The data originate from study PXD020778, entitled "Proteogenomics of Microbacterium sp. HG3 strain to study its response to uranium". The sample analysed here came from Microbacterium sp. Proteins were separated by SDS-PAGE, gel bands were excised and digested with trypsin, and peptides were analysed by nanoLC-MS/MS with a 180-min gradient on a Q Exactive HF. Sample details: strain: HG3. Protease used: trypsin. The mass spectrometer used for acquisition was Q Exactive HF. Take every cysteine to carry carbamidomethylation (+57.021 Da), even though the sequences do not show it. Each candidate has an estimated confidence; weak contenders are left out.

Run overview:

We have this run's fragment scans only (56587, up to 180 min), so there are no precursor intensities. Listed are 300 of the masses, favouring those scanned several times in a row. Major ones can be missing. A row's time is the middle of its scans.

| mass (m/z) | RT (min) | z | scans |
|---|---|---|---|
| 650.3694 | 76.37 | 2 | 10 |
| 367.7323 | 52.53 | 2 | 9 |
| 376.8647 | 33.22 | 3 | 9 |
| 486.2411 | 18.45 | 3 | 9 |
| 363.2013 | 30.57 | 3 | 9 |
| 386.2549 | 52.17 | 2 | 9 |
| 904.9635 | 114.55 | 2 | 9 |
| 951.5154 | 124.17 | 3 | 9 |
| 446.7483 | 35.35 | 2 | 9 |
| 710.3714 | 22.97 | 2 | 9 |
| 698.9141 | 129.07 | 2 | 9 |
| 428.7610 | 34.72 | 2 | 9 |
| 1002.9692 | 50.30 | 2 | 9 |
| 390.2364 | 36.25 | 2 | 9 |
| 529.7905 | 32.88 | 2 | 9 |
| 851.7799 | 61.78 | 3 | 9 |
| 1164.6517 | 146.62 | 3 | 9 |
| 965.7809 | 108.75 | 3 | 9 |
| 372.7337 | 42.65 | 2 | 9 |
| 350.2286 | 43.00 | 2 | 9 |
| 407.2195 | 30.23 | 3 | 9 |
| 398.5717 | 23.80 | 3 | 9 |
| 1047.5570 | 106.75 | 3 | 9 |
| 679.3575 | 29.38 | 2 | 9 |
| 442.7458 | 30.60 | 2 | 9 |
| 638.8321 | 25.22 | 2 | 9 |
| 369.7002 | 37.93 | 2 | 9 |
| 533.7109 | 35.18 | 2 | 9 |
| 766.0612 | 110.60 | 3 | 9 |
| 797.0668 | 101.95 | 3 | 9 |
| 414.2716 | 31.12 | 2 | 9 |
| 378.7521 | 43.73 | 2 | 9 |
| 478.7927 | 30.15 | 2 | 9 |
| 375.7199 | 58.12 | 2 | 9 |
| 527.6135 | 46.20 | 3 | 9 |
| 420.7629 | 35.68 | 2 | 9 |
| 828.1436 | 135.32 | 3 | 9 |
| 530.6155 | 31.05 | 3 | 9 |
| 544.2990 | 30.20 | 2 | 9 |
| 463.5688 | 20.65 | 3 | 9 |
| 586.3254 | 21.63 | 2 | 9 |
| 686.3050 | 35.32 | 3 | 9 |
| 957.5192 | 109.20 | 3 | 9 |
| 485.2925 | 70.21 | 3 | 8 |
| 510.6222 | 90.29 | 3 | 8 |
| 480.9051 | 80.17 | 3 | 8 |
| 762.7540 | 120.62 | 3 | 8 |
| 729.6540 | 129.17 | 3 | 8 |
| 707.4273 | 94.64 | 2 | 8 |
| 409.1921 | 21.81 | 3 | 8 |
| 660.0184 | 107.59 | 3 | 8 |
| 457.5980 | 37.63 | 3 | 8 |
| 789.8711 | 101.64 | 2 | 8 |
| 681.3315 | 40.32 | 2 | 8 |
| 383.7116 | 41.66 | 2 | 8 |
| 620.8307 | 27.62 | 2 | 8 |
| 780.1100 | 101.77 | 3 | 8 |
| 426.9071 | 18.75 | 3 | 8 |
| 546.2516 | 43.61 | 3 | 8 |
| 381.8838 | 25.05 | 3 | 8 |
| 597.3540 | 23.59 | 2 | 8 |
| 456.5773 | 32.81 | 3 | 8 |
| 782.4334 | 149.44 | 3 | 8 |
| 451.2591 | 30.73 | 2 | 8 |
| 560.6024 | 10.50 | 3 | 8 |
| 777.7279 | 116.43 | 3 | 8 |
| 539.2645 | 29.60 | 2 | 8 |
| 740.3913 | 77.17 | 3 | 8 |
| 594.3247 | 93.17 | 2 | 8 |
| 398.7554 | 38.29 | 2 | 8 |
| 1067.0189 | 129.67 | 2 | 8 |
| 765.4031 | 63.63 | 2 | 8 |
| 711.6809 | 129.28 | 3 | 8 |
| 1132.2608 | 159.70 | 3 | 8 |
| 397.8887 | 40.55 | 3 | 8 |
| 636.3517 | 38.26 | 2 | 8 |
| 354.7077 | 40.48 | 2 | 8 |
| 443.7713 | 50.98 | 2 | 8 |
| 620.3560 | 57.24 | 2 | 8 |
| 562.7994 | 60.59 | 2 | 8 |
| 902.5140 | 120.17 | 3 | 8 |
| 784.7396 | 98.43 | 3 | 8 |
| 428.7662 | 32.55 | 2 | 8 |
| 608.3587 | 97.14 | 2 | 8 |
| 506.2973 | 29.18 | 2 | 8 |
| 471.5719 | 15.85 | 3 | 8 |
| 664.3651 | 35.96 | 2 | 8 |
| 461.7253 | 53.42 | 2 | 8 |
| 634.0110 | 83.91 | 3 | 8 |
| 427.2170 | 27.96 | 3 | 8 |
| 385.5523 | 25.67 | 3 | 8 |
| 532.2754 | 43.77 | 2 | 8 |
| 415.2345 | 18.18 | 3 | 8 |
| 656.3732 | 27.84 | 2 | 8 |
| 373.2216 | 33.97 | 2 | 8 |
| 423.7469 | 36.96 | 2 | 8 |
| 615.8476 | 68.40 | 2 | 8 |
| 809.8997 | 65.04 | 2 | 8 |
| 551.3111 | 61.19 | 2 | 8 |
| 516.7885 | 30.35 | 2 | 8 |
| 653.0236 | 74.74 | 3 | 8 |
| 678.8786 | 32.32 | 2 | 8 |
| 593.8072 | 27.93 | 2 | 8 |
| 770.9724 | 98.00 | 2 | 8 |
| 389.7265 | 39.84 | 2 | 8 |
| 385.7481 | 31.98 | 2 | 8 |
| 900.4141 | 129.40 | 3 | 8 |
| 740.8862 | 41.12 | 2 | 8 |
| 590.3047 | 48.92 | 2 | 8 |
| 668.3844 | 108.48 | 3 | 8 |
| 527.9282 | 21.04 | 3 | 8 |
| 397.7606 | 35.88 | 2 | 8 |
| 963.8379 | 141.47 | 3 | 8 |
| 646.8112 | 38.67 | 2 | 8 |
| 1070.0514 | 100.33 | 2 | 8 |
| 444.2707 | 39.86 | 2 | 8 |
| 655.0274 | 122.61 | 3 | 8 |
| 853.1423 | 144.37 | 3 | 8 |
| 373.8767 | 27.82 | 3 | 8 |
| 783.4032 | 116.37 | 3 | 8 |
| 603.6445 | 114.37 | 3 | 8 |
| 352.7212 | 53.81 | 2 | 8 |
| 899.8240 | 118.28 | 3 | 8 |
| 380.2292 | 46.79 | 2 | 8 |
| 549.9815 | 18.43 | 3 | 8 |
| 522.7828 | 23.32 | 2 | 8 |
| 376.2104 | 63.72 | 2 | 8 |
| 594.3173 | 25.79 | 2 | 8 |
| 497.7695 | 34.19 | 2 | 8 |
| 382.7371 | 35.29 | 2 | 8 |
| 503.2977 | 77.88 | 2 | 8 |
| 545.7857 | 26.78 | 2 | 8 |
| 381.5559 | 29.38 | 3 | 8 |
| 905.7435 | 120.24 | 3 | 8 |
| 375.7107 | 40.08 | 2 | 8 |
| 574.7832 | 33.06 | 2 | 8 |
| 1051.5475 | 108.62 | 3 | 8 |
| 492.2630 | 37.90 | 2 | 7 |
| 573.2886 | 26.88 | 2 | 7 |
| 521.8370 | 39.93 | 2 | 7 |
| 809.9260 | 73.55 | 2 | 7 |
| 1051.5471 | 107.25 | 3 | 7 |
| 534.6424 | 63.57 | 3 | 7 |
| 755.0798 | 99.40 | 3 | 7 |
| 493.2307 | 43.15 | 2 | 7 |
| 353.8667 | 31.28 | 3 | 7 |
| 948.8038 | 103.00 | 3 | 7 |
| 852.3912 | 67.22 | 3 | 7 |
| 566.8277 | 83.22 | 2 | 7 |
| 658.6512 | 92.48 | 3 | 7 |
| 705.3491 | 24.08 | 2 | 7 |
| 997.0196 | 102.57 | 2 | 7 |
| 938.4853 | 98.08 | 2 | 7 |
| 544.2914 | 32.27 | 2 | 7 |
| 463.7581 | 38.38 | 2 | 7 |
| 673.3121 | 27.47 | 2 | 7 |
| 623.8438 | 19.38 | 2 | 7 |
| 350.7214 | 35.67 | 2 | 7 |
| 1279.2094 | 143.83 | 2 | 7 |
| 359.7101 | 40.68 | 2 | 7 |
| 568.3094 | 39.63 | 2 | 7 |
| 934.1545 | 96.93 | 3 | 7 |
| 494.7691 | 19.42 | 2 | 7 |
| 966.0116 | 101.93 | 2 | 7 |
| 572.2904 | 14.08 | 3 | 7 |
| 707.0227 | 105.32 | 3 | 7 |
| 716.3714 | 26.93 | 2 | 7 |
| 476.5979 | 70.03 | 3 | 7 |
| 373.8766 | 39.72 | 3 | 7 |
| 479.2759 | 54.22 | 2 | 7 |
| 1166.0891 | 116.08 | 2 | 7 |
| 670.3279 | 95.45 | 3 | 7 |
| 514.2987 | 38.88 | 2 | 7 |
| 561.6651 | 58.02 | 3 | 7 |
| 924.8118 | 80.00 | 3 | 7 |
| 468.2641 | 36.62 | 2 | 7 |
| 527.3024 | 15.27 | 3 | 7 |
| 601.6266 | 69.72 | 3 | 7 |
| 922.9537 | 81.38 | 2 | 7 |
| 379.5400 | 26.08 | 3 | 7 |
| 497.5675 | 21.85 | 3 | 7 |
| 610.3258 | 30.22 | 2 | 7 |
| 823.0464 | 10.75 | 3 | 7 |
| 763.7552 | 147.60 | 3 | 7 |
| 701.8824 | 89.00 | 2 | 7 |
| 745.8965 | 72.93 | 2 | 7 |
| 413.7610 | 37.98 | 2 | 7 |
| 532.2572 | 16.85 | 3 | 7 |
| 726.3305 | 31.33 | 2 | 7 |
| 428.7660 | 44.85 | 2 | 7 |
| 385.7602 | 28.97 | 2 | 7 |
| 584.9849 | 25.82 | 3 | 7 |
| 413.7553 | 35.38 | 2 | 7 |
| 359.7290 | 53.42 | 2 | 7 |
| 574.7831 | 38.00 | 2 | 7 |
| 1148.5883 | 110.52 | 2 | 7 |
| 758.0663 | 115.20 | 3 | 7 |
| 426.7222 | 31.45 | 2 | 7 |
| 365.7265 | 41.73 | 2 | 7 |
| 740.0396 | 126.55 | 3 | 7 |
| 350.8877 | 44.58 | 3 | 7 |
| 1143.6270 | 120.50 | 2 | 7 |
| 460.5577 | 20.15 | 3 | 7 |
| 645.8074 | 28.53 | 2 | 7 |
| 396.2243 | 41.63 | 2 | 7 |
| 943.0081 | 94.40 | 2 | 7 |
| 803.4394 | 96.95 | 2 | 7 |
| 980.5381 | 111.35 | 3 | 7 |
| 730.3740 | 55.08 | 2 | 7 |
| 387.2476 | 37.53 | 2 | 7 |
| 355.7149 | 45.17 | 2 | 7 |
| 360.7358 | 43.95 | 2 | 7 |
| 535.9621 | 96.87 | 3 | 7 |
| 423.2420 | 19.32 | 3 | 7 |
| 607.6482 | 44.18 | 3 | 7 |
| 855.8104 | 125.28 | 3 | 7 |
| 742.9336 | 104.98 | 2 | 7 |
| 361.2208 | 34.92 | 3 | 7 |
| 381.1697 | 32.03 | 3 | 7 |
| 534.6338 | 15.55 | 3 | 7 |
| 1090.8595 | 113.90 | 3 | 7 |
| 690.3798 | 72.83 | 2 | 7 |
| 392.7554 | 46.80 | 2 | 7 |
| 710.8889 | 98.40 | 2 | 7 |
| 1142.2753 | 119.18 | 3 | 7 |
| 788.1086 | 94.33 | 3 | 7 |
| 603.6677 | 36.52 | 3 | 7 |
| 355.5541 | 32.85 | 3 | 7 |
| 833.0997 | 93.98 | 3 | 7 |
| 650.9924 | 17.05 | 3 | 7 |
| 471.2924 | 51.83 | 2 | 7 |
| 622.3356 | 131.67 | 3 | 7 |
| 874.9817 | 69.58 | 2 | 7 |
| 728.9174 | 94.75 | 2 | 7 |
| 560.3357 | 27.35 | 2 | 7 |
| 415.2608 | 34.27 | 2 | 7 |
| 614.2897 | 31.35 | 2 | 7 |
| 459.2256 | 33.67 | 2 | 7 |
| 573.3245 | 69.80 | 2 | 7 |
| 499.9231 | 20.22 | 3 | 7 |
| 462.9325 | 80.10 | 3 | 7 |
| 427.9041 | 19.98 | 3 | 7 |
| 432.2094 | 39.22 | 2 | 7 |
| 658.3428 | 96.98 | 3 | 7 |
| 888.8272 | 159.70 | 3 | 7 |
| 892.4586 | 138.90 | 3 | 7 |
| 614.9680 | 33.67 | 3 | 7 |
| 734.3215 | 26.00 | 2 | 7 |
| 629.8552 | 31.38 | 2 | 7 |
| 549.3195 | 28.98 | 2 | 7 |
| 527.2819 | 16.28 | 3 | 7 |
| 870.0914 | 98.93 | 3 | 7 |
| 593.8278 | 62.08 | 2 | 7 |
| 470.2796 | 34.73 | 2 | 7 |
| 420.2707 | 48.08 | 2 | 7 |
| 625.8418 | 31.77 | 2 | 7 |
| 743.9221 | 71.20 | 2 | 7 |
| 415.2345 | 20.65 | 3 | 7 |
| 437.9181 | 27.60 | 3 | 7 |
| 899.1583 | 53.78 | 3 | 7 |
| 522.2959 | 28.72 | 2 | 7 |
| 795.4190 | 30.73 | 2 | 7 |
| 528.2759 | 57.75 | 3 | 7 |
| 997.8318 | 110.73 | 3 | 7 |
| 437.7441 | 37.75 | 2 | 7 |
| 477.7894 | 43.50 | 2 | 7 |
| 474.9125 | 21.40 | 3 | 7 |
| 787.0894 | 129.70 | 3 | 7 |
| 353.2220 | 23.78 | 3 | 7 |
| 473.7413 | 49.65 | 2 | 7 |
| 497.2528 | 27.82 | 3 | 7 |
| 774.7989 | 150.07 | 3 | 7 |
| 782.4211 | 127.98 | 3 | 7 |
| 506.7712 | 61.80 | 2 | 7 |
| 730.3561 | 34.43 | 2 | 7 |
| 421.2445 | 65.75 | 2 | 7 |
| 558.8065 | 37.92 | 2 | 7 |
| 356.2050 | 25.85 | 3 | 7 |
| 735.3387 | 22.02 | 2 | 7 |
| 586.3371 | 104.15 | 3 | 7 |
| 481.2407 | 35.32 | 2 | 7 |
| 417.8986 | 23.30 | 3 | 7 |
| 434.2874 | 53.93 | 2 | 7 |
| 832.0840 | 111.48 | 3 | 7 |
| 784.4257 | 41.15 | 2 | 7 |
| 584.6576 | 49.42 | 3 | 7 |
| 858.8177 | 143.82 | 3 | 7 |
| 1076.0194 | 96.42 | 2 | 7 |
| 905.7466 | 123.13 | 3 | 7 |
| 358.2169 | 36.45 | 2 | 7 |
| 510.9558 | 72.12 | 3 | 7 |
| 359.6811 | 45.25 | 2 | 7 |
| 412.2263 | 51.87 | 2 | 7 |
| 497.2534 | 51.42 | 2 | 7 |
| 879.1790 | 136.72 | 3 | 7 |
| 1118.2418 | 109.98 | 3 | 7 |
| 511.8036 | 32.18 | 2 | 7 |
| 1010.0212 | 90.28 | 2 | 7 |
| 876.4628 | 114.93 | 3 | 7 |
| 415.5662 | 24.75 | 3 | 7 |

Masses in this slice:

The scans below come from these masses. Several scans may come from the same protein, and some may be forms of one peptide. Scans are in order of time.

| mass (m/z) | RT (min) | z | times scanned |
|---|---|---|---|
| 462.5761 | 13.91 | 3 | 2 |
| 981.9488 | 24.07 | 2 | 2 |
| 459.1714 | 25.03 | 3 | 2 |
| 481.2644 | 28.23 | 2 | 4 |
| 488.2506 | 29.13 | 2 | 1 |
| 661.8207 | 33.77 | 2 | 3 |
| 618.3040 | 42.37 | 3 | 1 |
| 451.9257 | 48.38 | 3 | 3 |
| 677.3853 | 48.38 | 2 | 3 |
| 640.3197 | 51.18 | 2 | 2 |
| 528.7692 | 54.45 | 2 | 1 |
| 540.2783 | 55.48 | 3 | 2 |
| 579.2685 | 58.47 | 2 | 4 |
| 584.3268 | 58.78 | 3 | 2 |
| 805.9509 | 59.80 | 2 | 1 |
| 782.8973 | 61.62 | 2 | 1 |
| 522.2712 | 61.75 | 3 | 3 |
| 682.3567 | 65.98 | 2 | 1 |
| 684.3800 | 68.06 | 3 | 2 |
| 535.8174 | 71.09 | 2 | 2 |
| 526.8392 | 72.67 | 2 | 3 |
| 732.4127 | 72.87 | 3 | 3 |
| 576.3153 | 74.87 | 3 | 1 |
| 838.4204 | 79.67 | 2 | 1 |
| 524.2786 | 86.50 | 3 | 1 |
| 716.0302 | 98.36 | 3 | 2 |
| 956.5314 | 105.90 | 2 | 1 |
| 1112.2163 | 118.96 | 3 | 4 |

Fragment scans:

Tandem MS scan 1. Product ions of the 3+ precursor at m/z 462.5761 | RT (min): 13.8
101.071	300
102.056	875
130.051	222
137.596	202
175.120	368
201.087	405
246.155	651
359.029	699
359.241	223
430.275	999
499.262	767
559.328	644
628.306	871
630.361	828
Labelled peaks:
101.07 → immonium Q
102.06 → immonium E
175.12 → y1
201.09 → internal AE
246.16 → y2
359.24 → y3
430.28 → y4
499.26 → b5
559.33 → y5
628.31 → b6
630.36 → y6
Best candidate: ARAEAEQAEALAR
Chance of being right: 99%

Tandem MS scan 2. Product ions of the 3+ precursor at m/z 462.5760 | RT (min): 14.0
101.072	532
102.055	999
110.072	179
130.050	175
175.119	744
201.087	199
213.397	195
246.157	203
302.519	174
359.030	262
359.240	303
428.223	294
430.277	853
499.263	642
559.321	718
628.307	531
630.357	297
Same precursor as scan 1 and at about the same time. The peaks in common include scan 1's b5, b6, y1, y2, y3, y4, y5 and y6.
Labelled peaks:
101.07 → immonium Q
102.06 → immonium E
175.12 → y1
201.09 → internal AE
246.16 → y2
359.24 → y3
428.22 → b4
430.28 → y4
499.26 → b5
559.32 → y5
628.31 → b6
630.36 → y6
Best candidate: ARAEAEQAEALAR
Chance of being right: 99%

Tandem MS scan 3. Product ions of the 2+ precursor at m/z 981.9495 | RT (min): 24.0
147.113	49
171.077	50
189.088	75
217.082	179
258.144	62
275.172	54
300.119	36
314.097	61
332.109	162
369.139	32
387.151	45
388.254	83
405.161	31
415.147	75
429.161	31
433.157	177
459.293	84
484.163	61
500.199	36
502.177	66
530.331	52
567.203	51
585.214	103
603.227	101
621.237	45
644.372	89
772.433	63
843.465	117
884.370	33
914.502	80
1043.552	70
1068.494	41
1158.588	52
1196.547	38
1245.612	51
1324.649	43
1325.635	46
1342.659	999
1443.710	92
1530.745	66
Labelled peaks:
147.11 → y1
189.09 → a2
217.08 → b2
258.14 → y2-NH3
275.17 → y2
300.12 → internal PSD
314.10 → b3-H2O
332.11 → b3
387.15 → internal DEAA
388.25 → y3
405.16 → a4
415.15 → b4-H2O
429.16 → internal PSDE
433.16 → b4
459.29 → y4
500.20 → internal PSDEA
502.18 → b5-H2O
530.33 → y5
603.23 → b6-H2O
621.24 → b6
644.37 → y6
772.43 → y7
843.47 → y8
914.50 → y9
1043.55 → y10
1158.59 → y11
1245.61 → y12
1324.65 → y13-H2O
1325.64 → y13-NH3
1342.66 → y13
1443.71 → y14
1530.75 → y15
Best candidate: TDDTSTPSDEAAQNAALQK
Chance of being right: 99%

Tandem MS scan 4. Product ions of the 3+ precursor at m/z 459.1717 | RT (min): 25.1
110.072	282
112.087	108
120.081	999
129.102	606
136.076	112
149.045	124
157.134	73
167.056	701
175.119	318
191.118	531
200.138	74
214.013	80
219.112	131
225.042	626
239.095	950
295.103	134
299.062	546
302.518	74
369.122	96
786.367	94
Labelled peaks: none made
Best candidate: unknown

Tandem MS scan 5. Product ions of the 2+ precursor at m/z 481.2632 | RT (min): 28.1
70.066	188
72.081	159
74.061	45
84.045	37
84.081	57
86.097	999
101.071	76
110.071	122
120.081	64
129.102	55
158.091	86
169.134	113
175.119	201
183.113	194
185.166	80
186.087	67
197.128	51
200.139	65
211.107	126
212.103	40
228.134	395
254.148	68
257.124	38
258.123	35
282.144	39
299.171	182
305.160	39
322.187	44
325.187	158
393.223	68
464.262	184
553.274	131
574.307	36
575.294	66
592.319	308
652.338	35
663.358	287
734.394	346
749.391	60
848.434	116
Labelled peaks:
84.05 → immonium Q-NH3
86.10 → immonium L/I
101.07 → immonium Q
120.08 → immonium F
158.09 → y1-NH3
175.12 → y1
186.09 → internal NA
200.14 → a2
211.11 → b2-NH3
228.13 → b2
257.12 → internal NAA
282.14 → b3-NH3
299.17 → b3
305.16 → y2-NH3
322.19 → y2
393.22 → y3
464.26 → y4
575.29 → y5-NH3
592.32 → y5
663.36 → y6
734.39 → y7
848.43 → y8
Best candidate: LNAAQAAFR
Chance of being right: 99%

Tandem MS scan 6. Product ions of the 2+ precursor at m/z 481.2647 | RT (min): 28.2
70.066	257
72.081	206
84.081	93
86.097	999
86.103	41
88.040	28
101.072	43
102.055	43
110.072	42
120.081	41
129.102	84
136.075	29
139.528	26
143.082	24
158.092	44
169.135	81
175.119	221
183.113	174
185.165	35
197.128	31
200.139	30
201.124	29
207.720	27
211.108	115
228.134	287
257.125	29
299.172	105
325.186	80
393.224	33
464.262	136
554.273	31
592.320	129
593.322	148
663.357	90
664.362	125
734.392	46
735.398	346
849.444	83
The same precursor as scan 5 and at about the same time. The peaks in common include that scan's b2, b3, y1, y3, y4, y5, y6 and y7.
Labelled peaks:
86.10 → immonium L/I
101.07 → immonium Q
120.08 → immonium F
143.08 → internal AA
158.09 → y1-NH3
175.12 → y1
200.14 → a2
211.11 → b2-NH3
228.13 → b2
257.13 → internal NAA
299.17 → b3
393.22 → y3
464.26 → y4
592.32 → y5
663.36 → y6
734.39 → y7
Best candidate: LNAAQAAFR
Chance of being right: 99%

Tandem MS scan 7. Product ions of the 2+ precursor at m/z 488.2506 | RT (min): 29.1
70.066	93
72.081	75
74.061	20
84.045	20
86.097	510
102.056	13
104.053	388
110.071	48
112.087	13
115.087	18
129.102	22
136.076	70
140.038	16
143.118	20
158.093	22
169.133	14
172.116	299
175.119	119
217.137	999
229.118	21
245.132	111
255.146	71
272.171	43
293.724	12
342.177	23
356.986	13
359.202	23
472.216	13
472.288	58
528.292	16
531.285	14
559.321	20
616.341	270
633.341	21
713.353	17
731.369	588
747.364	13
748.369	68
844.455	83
Labelled peaks:
70.07 → immonium P
86.10 → immonium L/I
104.05 → immonium M
112.09 → immonium R-NH3
158.09 → y1-NH3
175.12 → y1
217.14 → a2
229.12 → internal ID
245.13 → b2
255.15 → y2-NH3
272.17 → y2
342.18 → y3-NH3
359.20 → y3
472.29 → y4
559.32 → y5
616.34 → y6
713.35 → y7-H2O
731.37 → y7
844.46 → y8
Best candidate: MIDGSLSPR
Chance of being right: 99%

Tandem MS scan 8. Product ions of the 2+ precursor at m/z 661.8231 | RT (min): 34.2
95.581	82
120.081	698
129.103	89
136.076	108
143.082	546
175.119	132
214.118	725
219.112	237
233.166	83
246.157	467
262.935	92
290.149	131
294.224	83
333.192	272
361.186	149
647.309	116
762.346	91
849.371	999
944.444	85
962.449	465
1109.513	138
Labelled peaks:
120.08 → immonium F
143.08 → b2
175.12 → y1
214.12 → b3
219.11 → internal AF
246.16 → y2
290.15 → internal AAF
333.19 → a4
361.19 → b4
647.31 → y6
762.35 → y7
849.37 → y8
944.44 → b10-H2O
962.45 → b10
1109.51 → y10
Best candidate: AAAFLSDQASDAR
Chance of being right: 99%

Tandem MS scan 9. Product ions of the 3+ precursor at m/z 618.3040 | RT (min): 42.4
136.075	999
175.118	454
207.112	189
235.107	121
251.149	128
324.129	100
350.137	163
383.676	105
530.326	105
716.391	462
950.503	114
Labelled peaks:
136.08 → immonium Y
175.12 → y1
207.11 → a2
235.11 → b2
251.15 → internal HL
324.13 → internal DAH
350.14 → b3
530.33 → y4
716.39 → y6
950.50 → y8
Best candidate: YADAHLMTPHGELLER
Chance of being right: 90%

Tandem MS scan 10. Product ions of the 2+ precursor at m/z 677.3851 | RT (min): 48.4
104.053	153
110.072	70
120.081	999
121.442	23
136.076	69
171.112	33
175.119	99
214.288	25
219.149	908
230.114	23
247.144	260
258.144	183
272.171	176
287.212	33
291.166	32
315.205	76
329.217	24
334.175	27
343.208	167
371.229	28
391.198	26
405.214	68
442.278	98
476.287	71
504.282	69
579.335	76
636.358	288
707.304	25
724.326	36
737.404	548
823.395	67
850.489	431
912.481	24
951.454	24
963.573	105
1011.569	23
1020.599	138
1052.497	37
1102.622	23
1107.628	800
Labelled peaks:
110.07 → immonium H
120.08 → immonium F
171.11 → internal GL
175.12 → y1
219.15 → a2
247.14 → b2
258.14 → internal SGL
272.17 → y2
334.18 → b3
343.21 → y3
371.23 → internal SGLL
391.20 → b4
442.28 → y4
476.29 → a5
504.28 → b5
579.34 → y5
636.36 → y6
737.40 → y7
850.49 → y8
963.57 → y9
1011.57 → b10
1020.60 → y10
1107.63 → y11
Best candidate: FVSGLLTGHVAPR
Chance of being right: 99%

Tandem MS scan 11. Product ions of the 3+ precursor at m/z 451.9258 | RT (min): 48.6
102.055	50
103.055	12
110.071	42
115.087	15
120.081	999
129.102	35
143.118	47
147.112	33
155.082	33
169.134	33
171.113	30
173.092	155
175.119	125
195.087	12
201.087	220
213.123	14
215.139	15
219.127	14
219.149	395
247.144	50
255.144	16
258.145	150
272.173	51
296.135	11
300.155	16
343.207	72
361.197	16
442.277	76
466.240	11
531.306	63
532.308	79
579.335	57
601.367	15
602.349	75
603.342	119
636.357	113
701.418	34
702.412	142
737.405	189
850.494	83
Same neutral mass as scan 10, in a different charge state and at about the same time. Shared peaks include that scan's y1, y2, y3, y4, y5, y6, y7 and y8.
Labelled peaks:
110.07 → immonium H
120.08 → immonium F
143.12 → internal GL-CO
171.11 → internal GL
175.12 → y1
195.09 → internal GH
215.14 → internal LT
219.15 → a2
247.14 → b2
255.14 → y2-NH3
258.15 → internal SGL
272.17 → y2
296.14 → internal TGH
343.21 → y3
442.28 → y4
579.34 → y5
636.36 → y6
737.41 → y7
850.49 → y8
Best candidate: FVSGLLTGHVAPR
Chance of being right: 99%

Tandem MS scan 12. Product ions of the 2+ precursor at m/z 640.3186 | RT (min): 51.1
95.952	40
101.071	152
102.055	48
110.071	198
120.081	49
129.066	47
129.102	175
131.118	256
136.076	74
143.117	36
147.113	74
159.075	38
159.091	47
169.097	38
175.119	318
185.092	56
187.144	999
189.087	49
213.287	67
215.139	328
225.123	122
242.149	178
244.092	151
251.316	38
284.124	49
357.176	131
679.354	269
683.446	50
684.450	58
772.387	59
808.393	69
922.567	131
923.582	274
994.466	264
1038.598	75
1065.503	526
Labelled peaks:
101.07 → internal AG-CO
102.06 → immonium E
129.07 → internal AG
136.08 → immonium Y
175.12 → y1
187.14 → a2
215.14 → b2
242.15 → internal LAG
679.35 → y5
808.39 → y6
994.47 → y8
1065.50 → y9
Best candidate: TLAGEEPLYMR
Chance of being right: 99%
Protein: tRNA (Adenosine(37)-N6)-threonylcarbamoyltransferase complex dimerization subunit type 1 TsaB (tsaB, A0AAJ6APT5, Microbacterium maritypicum)

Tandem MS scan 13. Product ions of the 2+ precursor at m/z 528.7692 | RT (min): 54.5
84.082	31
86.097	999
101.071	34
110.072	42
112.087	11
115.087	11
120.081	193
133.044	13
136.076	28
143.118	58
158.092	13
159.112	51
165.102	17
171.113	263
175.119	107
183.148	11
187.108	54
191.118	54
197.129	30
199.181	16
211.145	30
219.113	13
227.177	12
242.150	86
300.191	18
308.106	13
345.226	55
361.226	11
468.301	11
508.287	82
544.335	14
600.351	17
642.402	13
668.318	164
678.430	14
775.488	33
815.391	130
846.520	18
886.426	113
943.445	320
Labelled peaks:
86.10 → immonium L/I
112.09 → immonium R-NH3
120.08 → immonium F
133.04 → immonium C(cam)
136.08 → immonium Y
143.12 → a2
158.09 → y1-NH3
171.11 → b2
175.12 → y1
191.12 → internal AF-CO
219.11 → internal AF
242.15 → b3
308.11 → internal FC
345.23 → y3
508.29 → y4
668.32 → y5
815.39 → y6
886.43 → y7
943.45 → y8
Best candidate: IGAFCYGIR
Chance of being right: 99%
Protein: Alanine racemase (NMQ05_08400, A0ACD4BA76, Microbacterium maritypicum)

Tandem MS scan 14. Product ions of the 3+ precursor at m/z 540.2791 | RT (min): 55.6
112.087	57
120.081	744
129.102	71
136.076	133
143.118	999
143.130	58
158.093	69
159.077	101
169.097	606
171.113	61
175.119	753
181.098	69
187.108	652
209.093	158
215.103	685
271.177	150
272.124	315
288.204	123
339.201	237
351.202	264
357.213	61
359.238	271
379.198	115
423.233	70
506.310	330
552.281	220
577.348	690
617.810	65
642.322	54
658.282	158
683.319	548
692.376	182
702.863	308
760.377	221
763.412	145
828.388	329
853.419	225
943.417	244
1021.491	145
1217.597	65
Labelled peaks:
112.09 → immonium R-NH3
120.08 → immonium F
143.12 → internal GI-CO
158.09 → y1-NH3
171.11 → internal GI
175.12 → y1
187.11 → a2
215.10 → b2
271.18 → y2-NH3
272.12 → b3
288.20 → y2
359.24 → y3
506.31 → y4
577.35 → y5
617.81 → y11++
692.38 → y6
702.86 → y13++
760.38 → y14++
763.41 → y7
1021.49 → y9
1217.60 → y11-NH3
Best candidate: VDGIGREEADAFALR
Chance of being right: 99%

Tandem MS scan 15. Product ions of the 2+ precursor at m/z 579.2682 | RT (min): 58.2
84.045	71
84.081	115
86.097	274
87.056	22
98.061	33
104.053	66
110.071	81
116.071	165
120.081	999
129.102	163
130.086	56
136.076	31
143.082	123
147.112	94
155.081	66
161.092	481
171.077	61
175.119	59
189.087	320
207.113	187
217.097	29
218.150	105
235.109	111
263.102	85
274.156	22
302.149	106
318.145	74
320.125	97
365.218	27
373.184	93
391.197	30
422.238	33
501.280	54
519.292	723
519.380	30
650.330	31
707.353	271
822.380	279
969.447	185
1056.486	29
Labelled peaks:
84.08 → immonium K-NH3
104.05 → immonium M
120.08 → immonium F
129.10 → y1-H2O
130.09 → y1-NH3
147.11 → y1
155.08 → internal PG
161.09 → a2
171.08 → b2-H2O
189.09 → b2
207.11 → internal SF-CO
217.10 → internal SF-H2O
218.15 → y2
235.11 → internal SF
263.10 → internal FD
302.15 → internal PGF
318.15 → b3-H2O
320.13 → internal FDG
365.22 → y3
373.18 → internal PGFA
422.24 → y4
519.29 → y5
650.33 → y6
707.35 → y7
822.38 → y8
969.45 → y9
1056.49 → y10
Best candidate: TSFDGMPGFAK
Chance of being right: 99%
Protein: Exodeoxyribonuclease III (PWF71_15720, A0AAJ5VAL3, Microbacterium maritypicum)

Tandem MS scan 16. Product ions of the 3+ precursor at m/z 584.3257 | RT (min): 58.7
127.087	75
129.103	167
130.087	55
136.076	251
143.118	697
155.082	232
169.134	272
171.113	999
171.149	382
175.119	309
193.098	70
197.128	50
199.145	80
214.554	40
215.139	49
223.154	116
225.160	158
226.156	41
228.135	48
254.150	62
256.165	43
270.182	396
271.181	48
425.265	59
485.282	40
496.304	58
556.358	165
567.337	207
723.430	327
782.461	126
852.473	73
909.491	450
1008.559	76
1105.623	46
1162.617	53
Labelled peaks:
127.09 → internal GP-CO
136.08 → immonium Y
143.12 → a2
155.08 → internal GP
169.13 → internal PV-CO
171.11 → b2
171.15 → internal VV-CO
175.12 → y1
197.13 → internal PV
199.15 → internal VV
228.14 → internal GVA
254.15 → internal GPV
256.17 → internal VVG
270.18 → b3
271.18 → y2-NH3
425.27 → y3
496.30 → y4
567.34 → y5
723.43 → y7
852.47 → y8
909.49 → y9
1008.56 → y10
1105.62 → y11
1162.62 → y12
Best candidate: AVVVGYGPVGEGVAAHLR
Chance of being right: 99%
Protein: Adenosylhomocysteinase (F6W70_00110, A0AAD3ZYW1, Microbacterium maritypicum)

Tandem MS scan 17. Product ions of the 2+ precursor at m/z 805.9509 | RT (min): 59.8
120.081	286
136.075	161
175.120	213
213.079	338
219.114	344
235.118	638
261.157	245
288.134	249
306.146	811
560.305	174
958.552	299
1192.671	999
Labelled peaks:
120.08 → immonium F
219.11 → b2
235.12 → internal PH
261.16 → y3
288.13 → b3-H2O
306.15 → b3
560.31 → y6
958.55 → y10
1192.67 → y12
Best candidate: FASIPHATLIAVEGGK
Chance of being right: 90%

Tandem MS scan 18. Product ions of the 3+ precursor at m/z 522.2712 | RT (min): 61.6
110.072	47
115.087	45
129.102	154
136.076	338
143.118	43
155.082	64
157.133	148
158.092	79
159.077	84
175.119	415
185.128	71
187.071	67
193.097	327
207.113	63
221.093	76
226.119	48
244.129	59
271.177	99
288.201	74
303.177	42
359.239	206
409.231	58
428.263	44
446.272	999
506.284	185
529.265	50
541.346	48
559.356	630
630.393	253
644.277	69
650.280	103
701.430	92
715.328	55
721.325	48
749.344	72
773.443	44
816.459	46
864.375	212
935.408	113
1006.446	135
Labelled peaks:
136.08 → immonium Y
157.13 → internal AL-CO
158.09 → y1-NH3
159.08 → internal SA
175.12 → y1
185.13 → internal AL
187.07 → internal GE
193.10 → a2
221.09 → b2
244.13 → internal DK
271.18 → y2-NH3
288.20 → y2
359.24 → y3
428.26 → y4-H2O
446.27 → y4
541.35 → y5-H2O
559.36 → y5
630.39 → y6
650.28 → b6
701.43 → y7
749.34 → b7
816.46 → y8
864.38 → b8
935.41 → b9
1006.45 → b10
Best candidate: GYDKGEVDAALSALR
Chance of being right: 99%

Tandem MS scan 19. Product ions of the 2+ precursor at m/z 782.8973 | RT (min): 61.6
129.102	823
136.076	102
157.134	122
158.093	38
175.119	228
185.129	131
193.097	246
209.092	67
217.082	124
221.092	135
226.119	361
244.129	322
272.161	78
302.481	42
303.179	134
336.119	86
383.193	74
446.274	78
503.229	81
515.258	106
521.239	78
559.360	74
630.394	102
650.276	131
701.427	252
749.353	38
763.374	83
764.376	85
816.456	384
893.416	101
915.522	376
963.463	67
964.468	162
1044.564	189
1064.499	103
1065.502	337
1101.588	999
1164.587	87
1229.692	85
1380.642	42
The same neutral mass as scan 18, in a different charge state and at about the same time. Shared peaks include that scan's b6, b7, y1, y4, y5, y6, y7 and y8.
Labelled peaks:
136.08 → immonium Y
158.09 → y1-NH3
175.12 → y1
193.10 → a2
221.09 → b2
244.13 → internal DK
336.12 → b3
446.27 → y4
503.23 → b5-H2O
521.24 → b5
559.36 → y5
630.39 → y6
650.28 → b6
701.43 → y7
749.35 → b7
816.46 → y8
915.52 → y9
1044.56 → y10
1101.59 → y11
1229.69 → y12
Best candidate: GYDKGEVDAALSALR
Chance of being right: 90%
Probably co-isolated: ALSEVTAEFTPDAGR [z=2] - b2 185.13, b3 272.16, y3 303.18, y5 515.26, y7 763.37, y10 1064.50

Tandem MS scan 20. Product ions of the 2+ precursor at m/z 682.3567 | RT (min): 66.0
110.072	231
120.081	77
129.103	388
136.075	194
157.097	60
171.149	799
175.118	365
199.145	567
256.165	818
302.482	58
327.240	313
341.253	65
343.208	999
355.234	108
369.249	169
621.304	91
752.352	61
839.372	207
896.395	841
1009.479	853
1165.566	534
Labelled peaks:
129.10 → internal VG-CO
136.08 → immonium Y
157.10 → internal VG
171.15 → a2
175.12 → y1
199.15 → b2
256.17 → b3
327.24 → a4
343.21 → y3
355.23 → b4
369.25 → internal VGVL
621.30 → y5
839.37 → y7
896.40 → y8
1009.48 → y9
1165.57 → y11
Best candidate: VVGVLGSMYDPAR
Chance of being right: 99%

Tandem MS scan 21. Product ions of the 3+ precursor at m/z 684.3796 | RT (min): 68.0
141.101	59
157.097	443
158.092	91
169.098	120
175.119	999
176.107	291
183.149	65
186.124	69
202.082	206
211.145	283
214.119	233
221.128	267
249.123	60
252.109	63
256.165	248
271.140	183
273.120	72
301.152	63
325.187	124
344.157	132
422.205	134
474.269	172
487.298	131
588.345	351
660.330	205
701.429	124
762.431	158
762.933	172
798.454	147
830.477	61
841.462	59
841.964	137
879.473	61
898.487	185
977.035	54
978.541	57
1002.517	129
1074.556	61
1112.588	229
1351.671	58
Labelled peaks:
157.10 → b2
158.09 → y1-NH3
175.12 → y1
186.12 → internal VN-CO
202.08 → internal NS
214.12 → internal VN
256.17 → b3
271.14 → internal GVN
273.12 → y2-NH3
301.15 → internal VNS
344.16 → y3-NH3
474.27 → y4
660.33 → y6
762.43 → y14++
762.93 → y14++ iso1
841.46 → y16++
898.49 → y17++
1112.59 → y10
Best candidate: VGVNSAAIARPELIGEIADR
Chance of being right: 90%
Probably co-isolated: FTYTRPIVAGDELTAQLR [z=3] - b2 249.12, y4 487.30, y5 588.35, y6 701.43, y7 830.48, b7 879.47, b8 978.54, y9 1002.52

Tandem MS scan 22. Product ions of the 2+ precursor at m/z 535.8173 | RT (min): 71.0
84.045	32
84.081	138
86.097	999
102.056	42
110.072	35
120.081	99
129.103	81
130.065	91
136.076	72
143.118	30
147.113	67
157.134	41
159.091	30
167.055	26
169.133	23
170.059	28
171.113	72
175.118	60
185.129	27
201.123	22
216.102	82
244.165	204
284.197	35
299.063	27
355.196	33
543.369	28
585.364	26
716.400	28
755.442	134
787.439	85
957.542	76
Labelled peaks:
84.05 → immonium E-H2O
84.08 → immonium K-NH3
86.10 → immonium L/I
102.06 → immonium E
129.10 → y1-H2O
143.12 → a2
147.11 → y1
157.13 → internal IA-CO
171.11 → b2
185.13 → internal IA
244.17 → y2
284.20 → b3
355.20 → y3-H2O
585.36 → y5
716.40 → y6
787.44 → y7
957.54 → y9
Best candidate: IGIAMVLEPK
Chance of being right: 99%
Protein: Adenosylhomocysteinase (F6W70_00110, A0AAD3ZYW1, Microbacterium maritypicum)

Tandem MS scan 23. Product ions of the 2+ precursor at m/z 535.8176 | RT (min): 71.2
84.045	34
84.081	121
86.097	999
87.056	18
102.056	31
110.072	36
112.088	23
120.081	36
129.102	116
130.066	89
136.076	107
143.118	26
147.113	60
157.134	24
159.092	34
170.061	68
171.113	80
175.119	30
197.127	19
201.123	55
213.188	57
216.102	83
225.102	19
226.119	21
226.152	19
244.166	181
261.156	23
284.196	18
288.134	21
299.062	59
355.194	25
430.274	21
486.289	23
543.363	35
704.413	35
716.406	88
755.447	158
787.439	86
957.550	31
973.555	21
The same precursor as scan 22 and at about the same time. Shared peaks include scan 22's b2, b3, y1, y2, y6, y7 and y9.
Labelled peaks:
84.05 → immonium E-H2O
84.08 → immonium K-NH3
86.10 → immonium L/I
102.06 → immonium E
129.10 → y1-H2O
143.12 → a2
147.11 → y1
171.11 → b2
244.17 → y2
284.20 → b3
355.19 → y3-H2O
486.29 → y4
716.41 → y6
787.44 → y7
957.55 → y9
Best candidate: IGIAMVLEPK
Chance of being right: 99%
Protein: Adenosylhomocysteinase (F6W70_00110, A0AAD3ZYW1, Microbacterium maritypicum)

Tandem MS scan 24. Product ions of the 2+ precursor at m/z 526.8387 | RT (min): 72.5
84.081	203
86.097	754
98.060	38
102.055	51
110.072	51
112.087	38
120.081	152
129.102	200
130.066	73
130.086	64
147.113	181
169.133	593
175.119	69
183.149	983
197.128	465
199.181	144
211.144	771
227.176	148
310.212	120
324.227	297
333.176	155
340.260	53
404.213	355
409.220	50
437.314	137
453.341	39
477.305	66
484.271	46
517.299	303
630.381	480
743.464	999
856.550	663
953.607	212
Labelled peaks:
84.08 → immonium K-NH3
86.10 → immonium L/I
102.06 → immonium E
129.10 → y1-H2O
130.09 → y1-NH3
147.11 → y1
169.13 → a2
183.15 → internal PL-CO
197.13 → b2
199.18 → internal LL-CO
211.14 → internal PL
227.18 → internal LL
310.21 → b3
324.23 → internal PLL
333.18 → y3
340.26 → internal LLL
404.21 → y4
437.31 → internal PLLL
453.34 → internal LLLI
477.31 → y9++
517.30 → y5
630.38 → y6
743.46 → y7
856.55 → y8
953.61 → y9
Best candidate: VPLLLIAGEK
Chance of being right: 99%

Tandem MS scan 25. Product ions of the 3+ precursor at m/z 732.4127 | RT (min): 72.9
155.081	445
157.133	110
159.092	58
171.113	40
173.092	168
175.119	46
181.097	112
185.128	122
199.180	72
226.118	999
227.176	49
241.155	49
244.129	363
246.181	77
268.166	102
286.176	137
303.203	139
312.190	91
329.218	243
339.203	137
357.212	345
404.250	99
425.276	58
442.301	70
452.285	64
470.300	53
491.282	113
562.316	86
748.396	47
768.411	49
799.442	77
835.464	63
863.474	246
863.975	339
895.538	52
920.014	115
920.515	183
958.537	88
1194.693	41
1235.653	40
Labelled peaks:
155.08 → b2-H2O
157.13 → internal AL-CO
159.09 → immonium W
171.11 → internal LG
173.09 → b2
185.13 → internal AL
199.18 → internal LL-CO
226.12 → b3-H2O
227.18 → internal LL
244.13 → b3
246.18 → y2
286.18 → y3-NH3
303.20 → y3
329.22 → a4
339.20 → b4-H2O
357.21 → b4
404.25 → y4
442.30 → a5
452.29 → b5-H2O
470.30 → b5
491.28 → y5
562.32 → y6
748.40 → y7
799.44 → y15++
863.47 → y17++
863.98 → y17++ iso1
920.01 → y18++
920.52 → y18++ iso1
958.54 → y9
Best candidate: ATALLGAGANLQRPLWASTGVK
Chance of being right: 99%

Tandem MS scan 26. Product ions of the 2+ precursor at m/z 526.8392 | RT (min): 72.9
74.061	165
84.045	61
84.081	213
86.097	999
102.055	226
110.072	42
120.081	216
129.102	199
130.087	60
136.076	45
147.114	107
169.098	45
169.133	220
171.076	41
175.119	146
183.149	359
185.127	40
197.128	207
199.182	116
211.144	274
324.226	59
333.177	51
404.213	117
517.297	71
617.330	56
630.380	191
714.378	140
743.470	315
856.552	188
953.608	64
The same precursor as scan 24 and at about the same time. Shared peaks include scan 24's y1, y3, y4, y5, y6, y7, y8 and y9.
Labelled peaks:
84.05 → immonium E-H2O
84.08 → immonium K-NH3
86.10 → immonium L/I
102.06 → immonium E
129.10 → y1-H2O
130.09 → y1-NH3
147.11 → y1
169.13 → a2
183.15 → internal PL-CO
185.13 → internal IA
197.13 → b2
211.14 → internal PL
324.23 → internal PLL
333.18 → y3
404.21 → y4
517.30 → y5
630.38 → y6
743.47 → y7
856.55 → y8
953.61 → y9
Best candidate: VPLLLIAGEK
Chance of being right: 99%

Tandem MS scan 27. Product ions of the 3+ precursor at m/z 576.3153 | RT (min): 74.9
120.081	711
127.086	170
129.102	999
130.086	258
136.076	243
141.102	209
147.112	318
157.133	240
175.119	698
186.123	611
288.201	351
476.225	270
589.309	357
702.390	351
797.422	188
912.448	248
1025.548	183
Labelled peaks:
120.08 → immonium F
175.12 → y1
288.20 → y2
476.23 → b4
589.31 → b5
702.39 → b6
797.42 → y7
912.45 → y8
1025.55 → y9
Best candidate: RGFDLLLDDGSHLIR
Chance of being right: 99%
Protein: Adenosylhomocysteinase (F6W70_00110, A0AAD3ZYW1, Microbacterium maritypicum)

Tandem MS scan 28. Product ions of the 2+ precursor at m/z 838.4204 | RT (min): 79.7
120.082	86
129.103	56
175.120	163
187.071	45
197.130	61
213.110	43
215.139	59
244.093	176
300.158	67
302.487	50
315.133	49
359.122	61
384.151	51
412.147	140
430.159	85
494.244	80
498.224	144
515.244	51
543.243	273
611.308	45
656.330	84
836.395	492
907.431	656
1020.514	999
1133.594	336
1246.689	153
Labelled peaks:
175.12 → y1
187.07 → internal DA
244.09 → b3
300.16 → internal ADL
315.13 → b4
359.12 → internal GDAD
412.15 → b5-H2O
430.16 → b5
494.24 → y4
515.24 → a6
543.24 → b6
656.33 → b7
836.40 → y8
907.43 → y9
1020.51 → y10
1133.59 → y11
1246.69 → y12
Best candidate: AGDADLIIAGGVESMTR
Chance of being right: 99%

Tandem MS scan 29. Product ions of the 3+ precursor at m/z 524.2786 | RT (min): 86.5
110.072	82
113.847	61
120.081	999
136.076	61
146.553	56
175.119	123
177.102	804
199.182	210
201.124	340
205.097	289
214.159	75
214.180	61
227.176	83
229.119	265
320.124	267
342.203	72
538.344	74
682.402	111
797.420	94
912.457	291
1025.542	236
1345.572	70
Compared with scan 27, this peptide measures about 156.11 Da lighter. Recurring here: that scan's y1, y7, y8 and y9.
Labelled peaks:
110.07 → immonium H
120.08 → immonium F
175.12 → y1
177.10 → a2
199.18 → internal LL-CO
201.12 → internal DL-CO
205.10 → b2
227.18 → internal LL
229.12 → internal DL
320.12 → b3
342.20 → internal DLL
538.34 → y4
682.40 → y6
797.42 → y7
912.46 → y8
1025.54 → y9
Best candidate: GFDLLLDDGSHLIR
Chance of being right: 99%
Protein: Adenosylhomocysteinase (F6W70_00110, A0AAD3ZYW1, Microbacterium maritypicum)

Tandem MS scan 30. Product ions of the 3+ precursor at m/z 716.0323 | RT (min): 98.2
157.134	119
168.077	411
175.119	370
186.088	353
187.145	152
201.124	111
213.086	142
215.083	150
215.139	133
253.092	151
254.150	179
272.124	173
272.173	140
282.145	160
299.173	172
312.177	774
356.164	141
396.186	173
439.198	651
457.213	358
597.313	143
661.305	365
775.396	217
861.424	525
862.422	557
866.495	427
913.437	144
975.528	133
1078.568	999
Labelled peaks:
168.08 → b2-H2O
186.09 → b2
272.12 → internal DGV
282.15 → b3-NH3
299.17 → b3
396.19 → b4-H2O
597.31 → y5
775.40 → b15++
866.50 → y8
913.44 → b9-H2O
1078.57 → y10
Best candidate: QGIDGVFVDHPDLGVAFFRG
Chance of being right: 90%

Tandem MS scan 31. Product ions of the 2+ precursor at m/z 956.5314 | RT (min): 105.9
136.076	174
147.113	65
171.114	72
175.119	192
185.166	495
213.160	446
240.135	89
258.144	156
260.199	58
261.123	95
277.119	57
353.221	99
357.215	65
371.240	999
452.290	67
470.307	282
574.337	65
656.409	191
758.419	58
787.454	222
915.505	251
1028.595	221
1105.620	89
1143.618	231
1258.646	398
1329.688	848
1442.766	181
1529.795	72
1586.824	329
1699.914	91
Labelled peaks:
171.11 → internal LG
175.12 → y1
185.17 → a2
213.16 → b2
240.14 → internal LGS-H2O
258.14 → internal LGS
357.22 → internal VLGS
371.24 → y3
452.29 → b5-H2O
470.31 → y4
656.41 → y6
787.45 → y7
915.51 → y8
1028.60 → y9
1143.62 → y10
1258.65 → y11
1329.69 → y12
1442.77 → b14
1529.80 → y14
1586.82 → y15
1699.91 → y16
Best candidate: LVLGSIADDLQMSVVPVR
Chance of being right: 99%

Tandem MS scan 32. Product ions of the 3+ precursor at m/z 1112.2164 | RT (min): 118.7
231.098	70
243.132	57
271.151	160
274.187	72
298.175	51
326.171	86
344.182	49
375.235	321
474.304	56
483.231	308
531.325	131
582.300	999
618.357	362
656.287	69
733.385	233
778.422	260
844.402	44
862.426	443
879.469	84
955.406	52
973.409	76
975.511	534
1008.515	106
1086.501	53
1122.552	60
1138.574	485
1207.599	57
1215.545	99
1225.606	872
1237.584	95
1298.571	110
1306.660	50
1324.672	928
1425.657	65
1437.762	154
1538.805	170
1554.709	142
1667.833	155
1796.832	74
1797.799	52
Labelled peaks:
231.10 → internal TE
243.13 → internal EL
271.15 → b2
274.19 → y2
298.18 → internal PVT
326.17 → internal TEL-H2O
344.18 → internal TEL
375.24 → y3
474.30 → y4
483.23 → b4
531.33 → y5
582.30 → b5
618.36 → y6
656.29 → internal PVTEND
733.39 → y7
778.42 → b7
862.43 → y8
879.47 → b8
975.51 → y9
1008.52 → b9
1122.55 → b10
1138.57 → y10
1207.60 → y11-H2O
1225.61 → y11
1237.58 → b11
1306.66 → y12-H2O
1324.67 → y12
1425.66 → b13
1437.76 → y13
1538.81 → y14
1554.71 → b14
1796.83 → b16
Best candidate: RNPDVPVTENDSTELETIVSYIEDSGVTVR
Chance of being right: 99%

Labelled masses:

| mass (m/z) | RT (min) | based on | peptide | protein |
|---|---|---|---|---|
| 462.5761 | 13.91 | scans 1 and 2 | ARAEAEQAEALAR | - |
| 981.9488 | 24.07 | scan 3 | TDDTSTPSDEAAQNAALQK | - |
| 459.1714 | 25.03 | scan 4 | unassigned | - |
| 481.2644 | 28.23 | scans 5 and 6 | LNAAQAAFR | - |
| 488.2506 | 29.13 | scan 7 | MIDGSLSPR | - |
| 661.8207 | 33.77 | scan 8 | AAAFLSDQASDAR | - |
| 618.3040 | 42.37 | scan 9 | YADAHLMTPHGELLER | - |
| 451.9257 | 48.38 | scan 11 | FVSGLLTGHVAPR | - |
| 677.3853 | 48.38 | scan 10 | FVSGLLTGHVAPR | - |
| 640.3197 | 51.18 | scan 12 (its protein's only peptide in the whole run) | TLAGEEPLYMR | tsaB (rests on one peptide) |
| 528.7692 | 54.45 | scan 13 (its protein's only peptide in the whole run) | IGAFCYGIR | Alanine racemase (A0ACD4BA76) (rests on one peptide) |
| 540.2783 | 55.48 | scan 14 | VDGIGREEADAFALR | - |
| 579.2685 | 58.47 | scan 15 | TSFDGMPGFAK | Exodeoxyribonuclease III (A0AAJ5VAL3) |
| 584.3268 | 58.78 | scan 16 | AVVVGYGPVGEGVAAHLR | Adenosylhomocysteinase (A0AAD3ZYW1) |
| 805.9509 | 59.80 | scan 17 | FASIPHATLIAVEGGK | - |
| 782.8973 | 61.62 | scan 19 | GYDKGEVDAALSALR | - |
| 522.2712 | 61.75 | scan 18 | GYDKGEVDAALSALR | - |
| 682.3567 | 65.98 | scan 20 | VVGVLGSMYDPAR | - |
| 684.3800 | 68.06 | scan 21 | VGVNSAAIARPELIGEIADR | - |
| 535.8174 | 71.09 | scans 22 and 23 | IGIAMVLEPK | Adenosylhomocysteinase (A0AAD3ZYW1) |
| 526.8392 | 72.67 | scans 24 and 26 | VPLLLIAGEK | - |
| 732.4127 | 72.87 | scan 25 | ATALLGAGANLQRPLWASTGVK | - |
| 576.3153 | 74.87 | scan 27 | RGFDLLLDDGSHLIR | Adenosylhomocysteinase (A0AAD3ZYW1) |
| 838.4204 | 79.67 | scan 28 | AGDADLIIAGGVESMTR | - |
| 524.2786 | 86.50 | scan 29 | GFDLLLDDGSHLIR | Adenosylhomocysteinase (A0AAD3ZYW1) |
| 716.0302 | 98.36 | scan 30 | QGIDGVFVDHPDLGVAFFRG | - |
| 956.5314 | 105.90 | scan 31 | LVLGSIADDLQMSVVPVR | - |
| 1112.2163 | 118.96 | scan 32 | RNPDVPVTENDSTELETIVSYIEDSGVTVR | - |

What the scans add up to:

- Scans 16, 22, 23, 27 and 29: 4 peptides of Adenosylhomocysteinase (F6W70_00110, A0AAD3ZYW1, Microbacterium maritypicum). These scans cover residues 111-120, 180-194 and 274-291 of its 480 residues.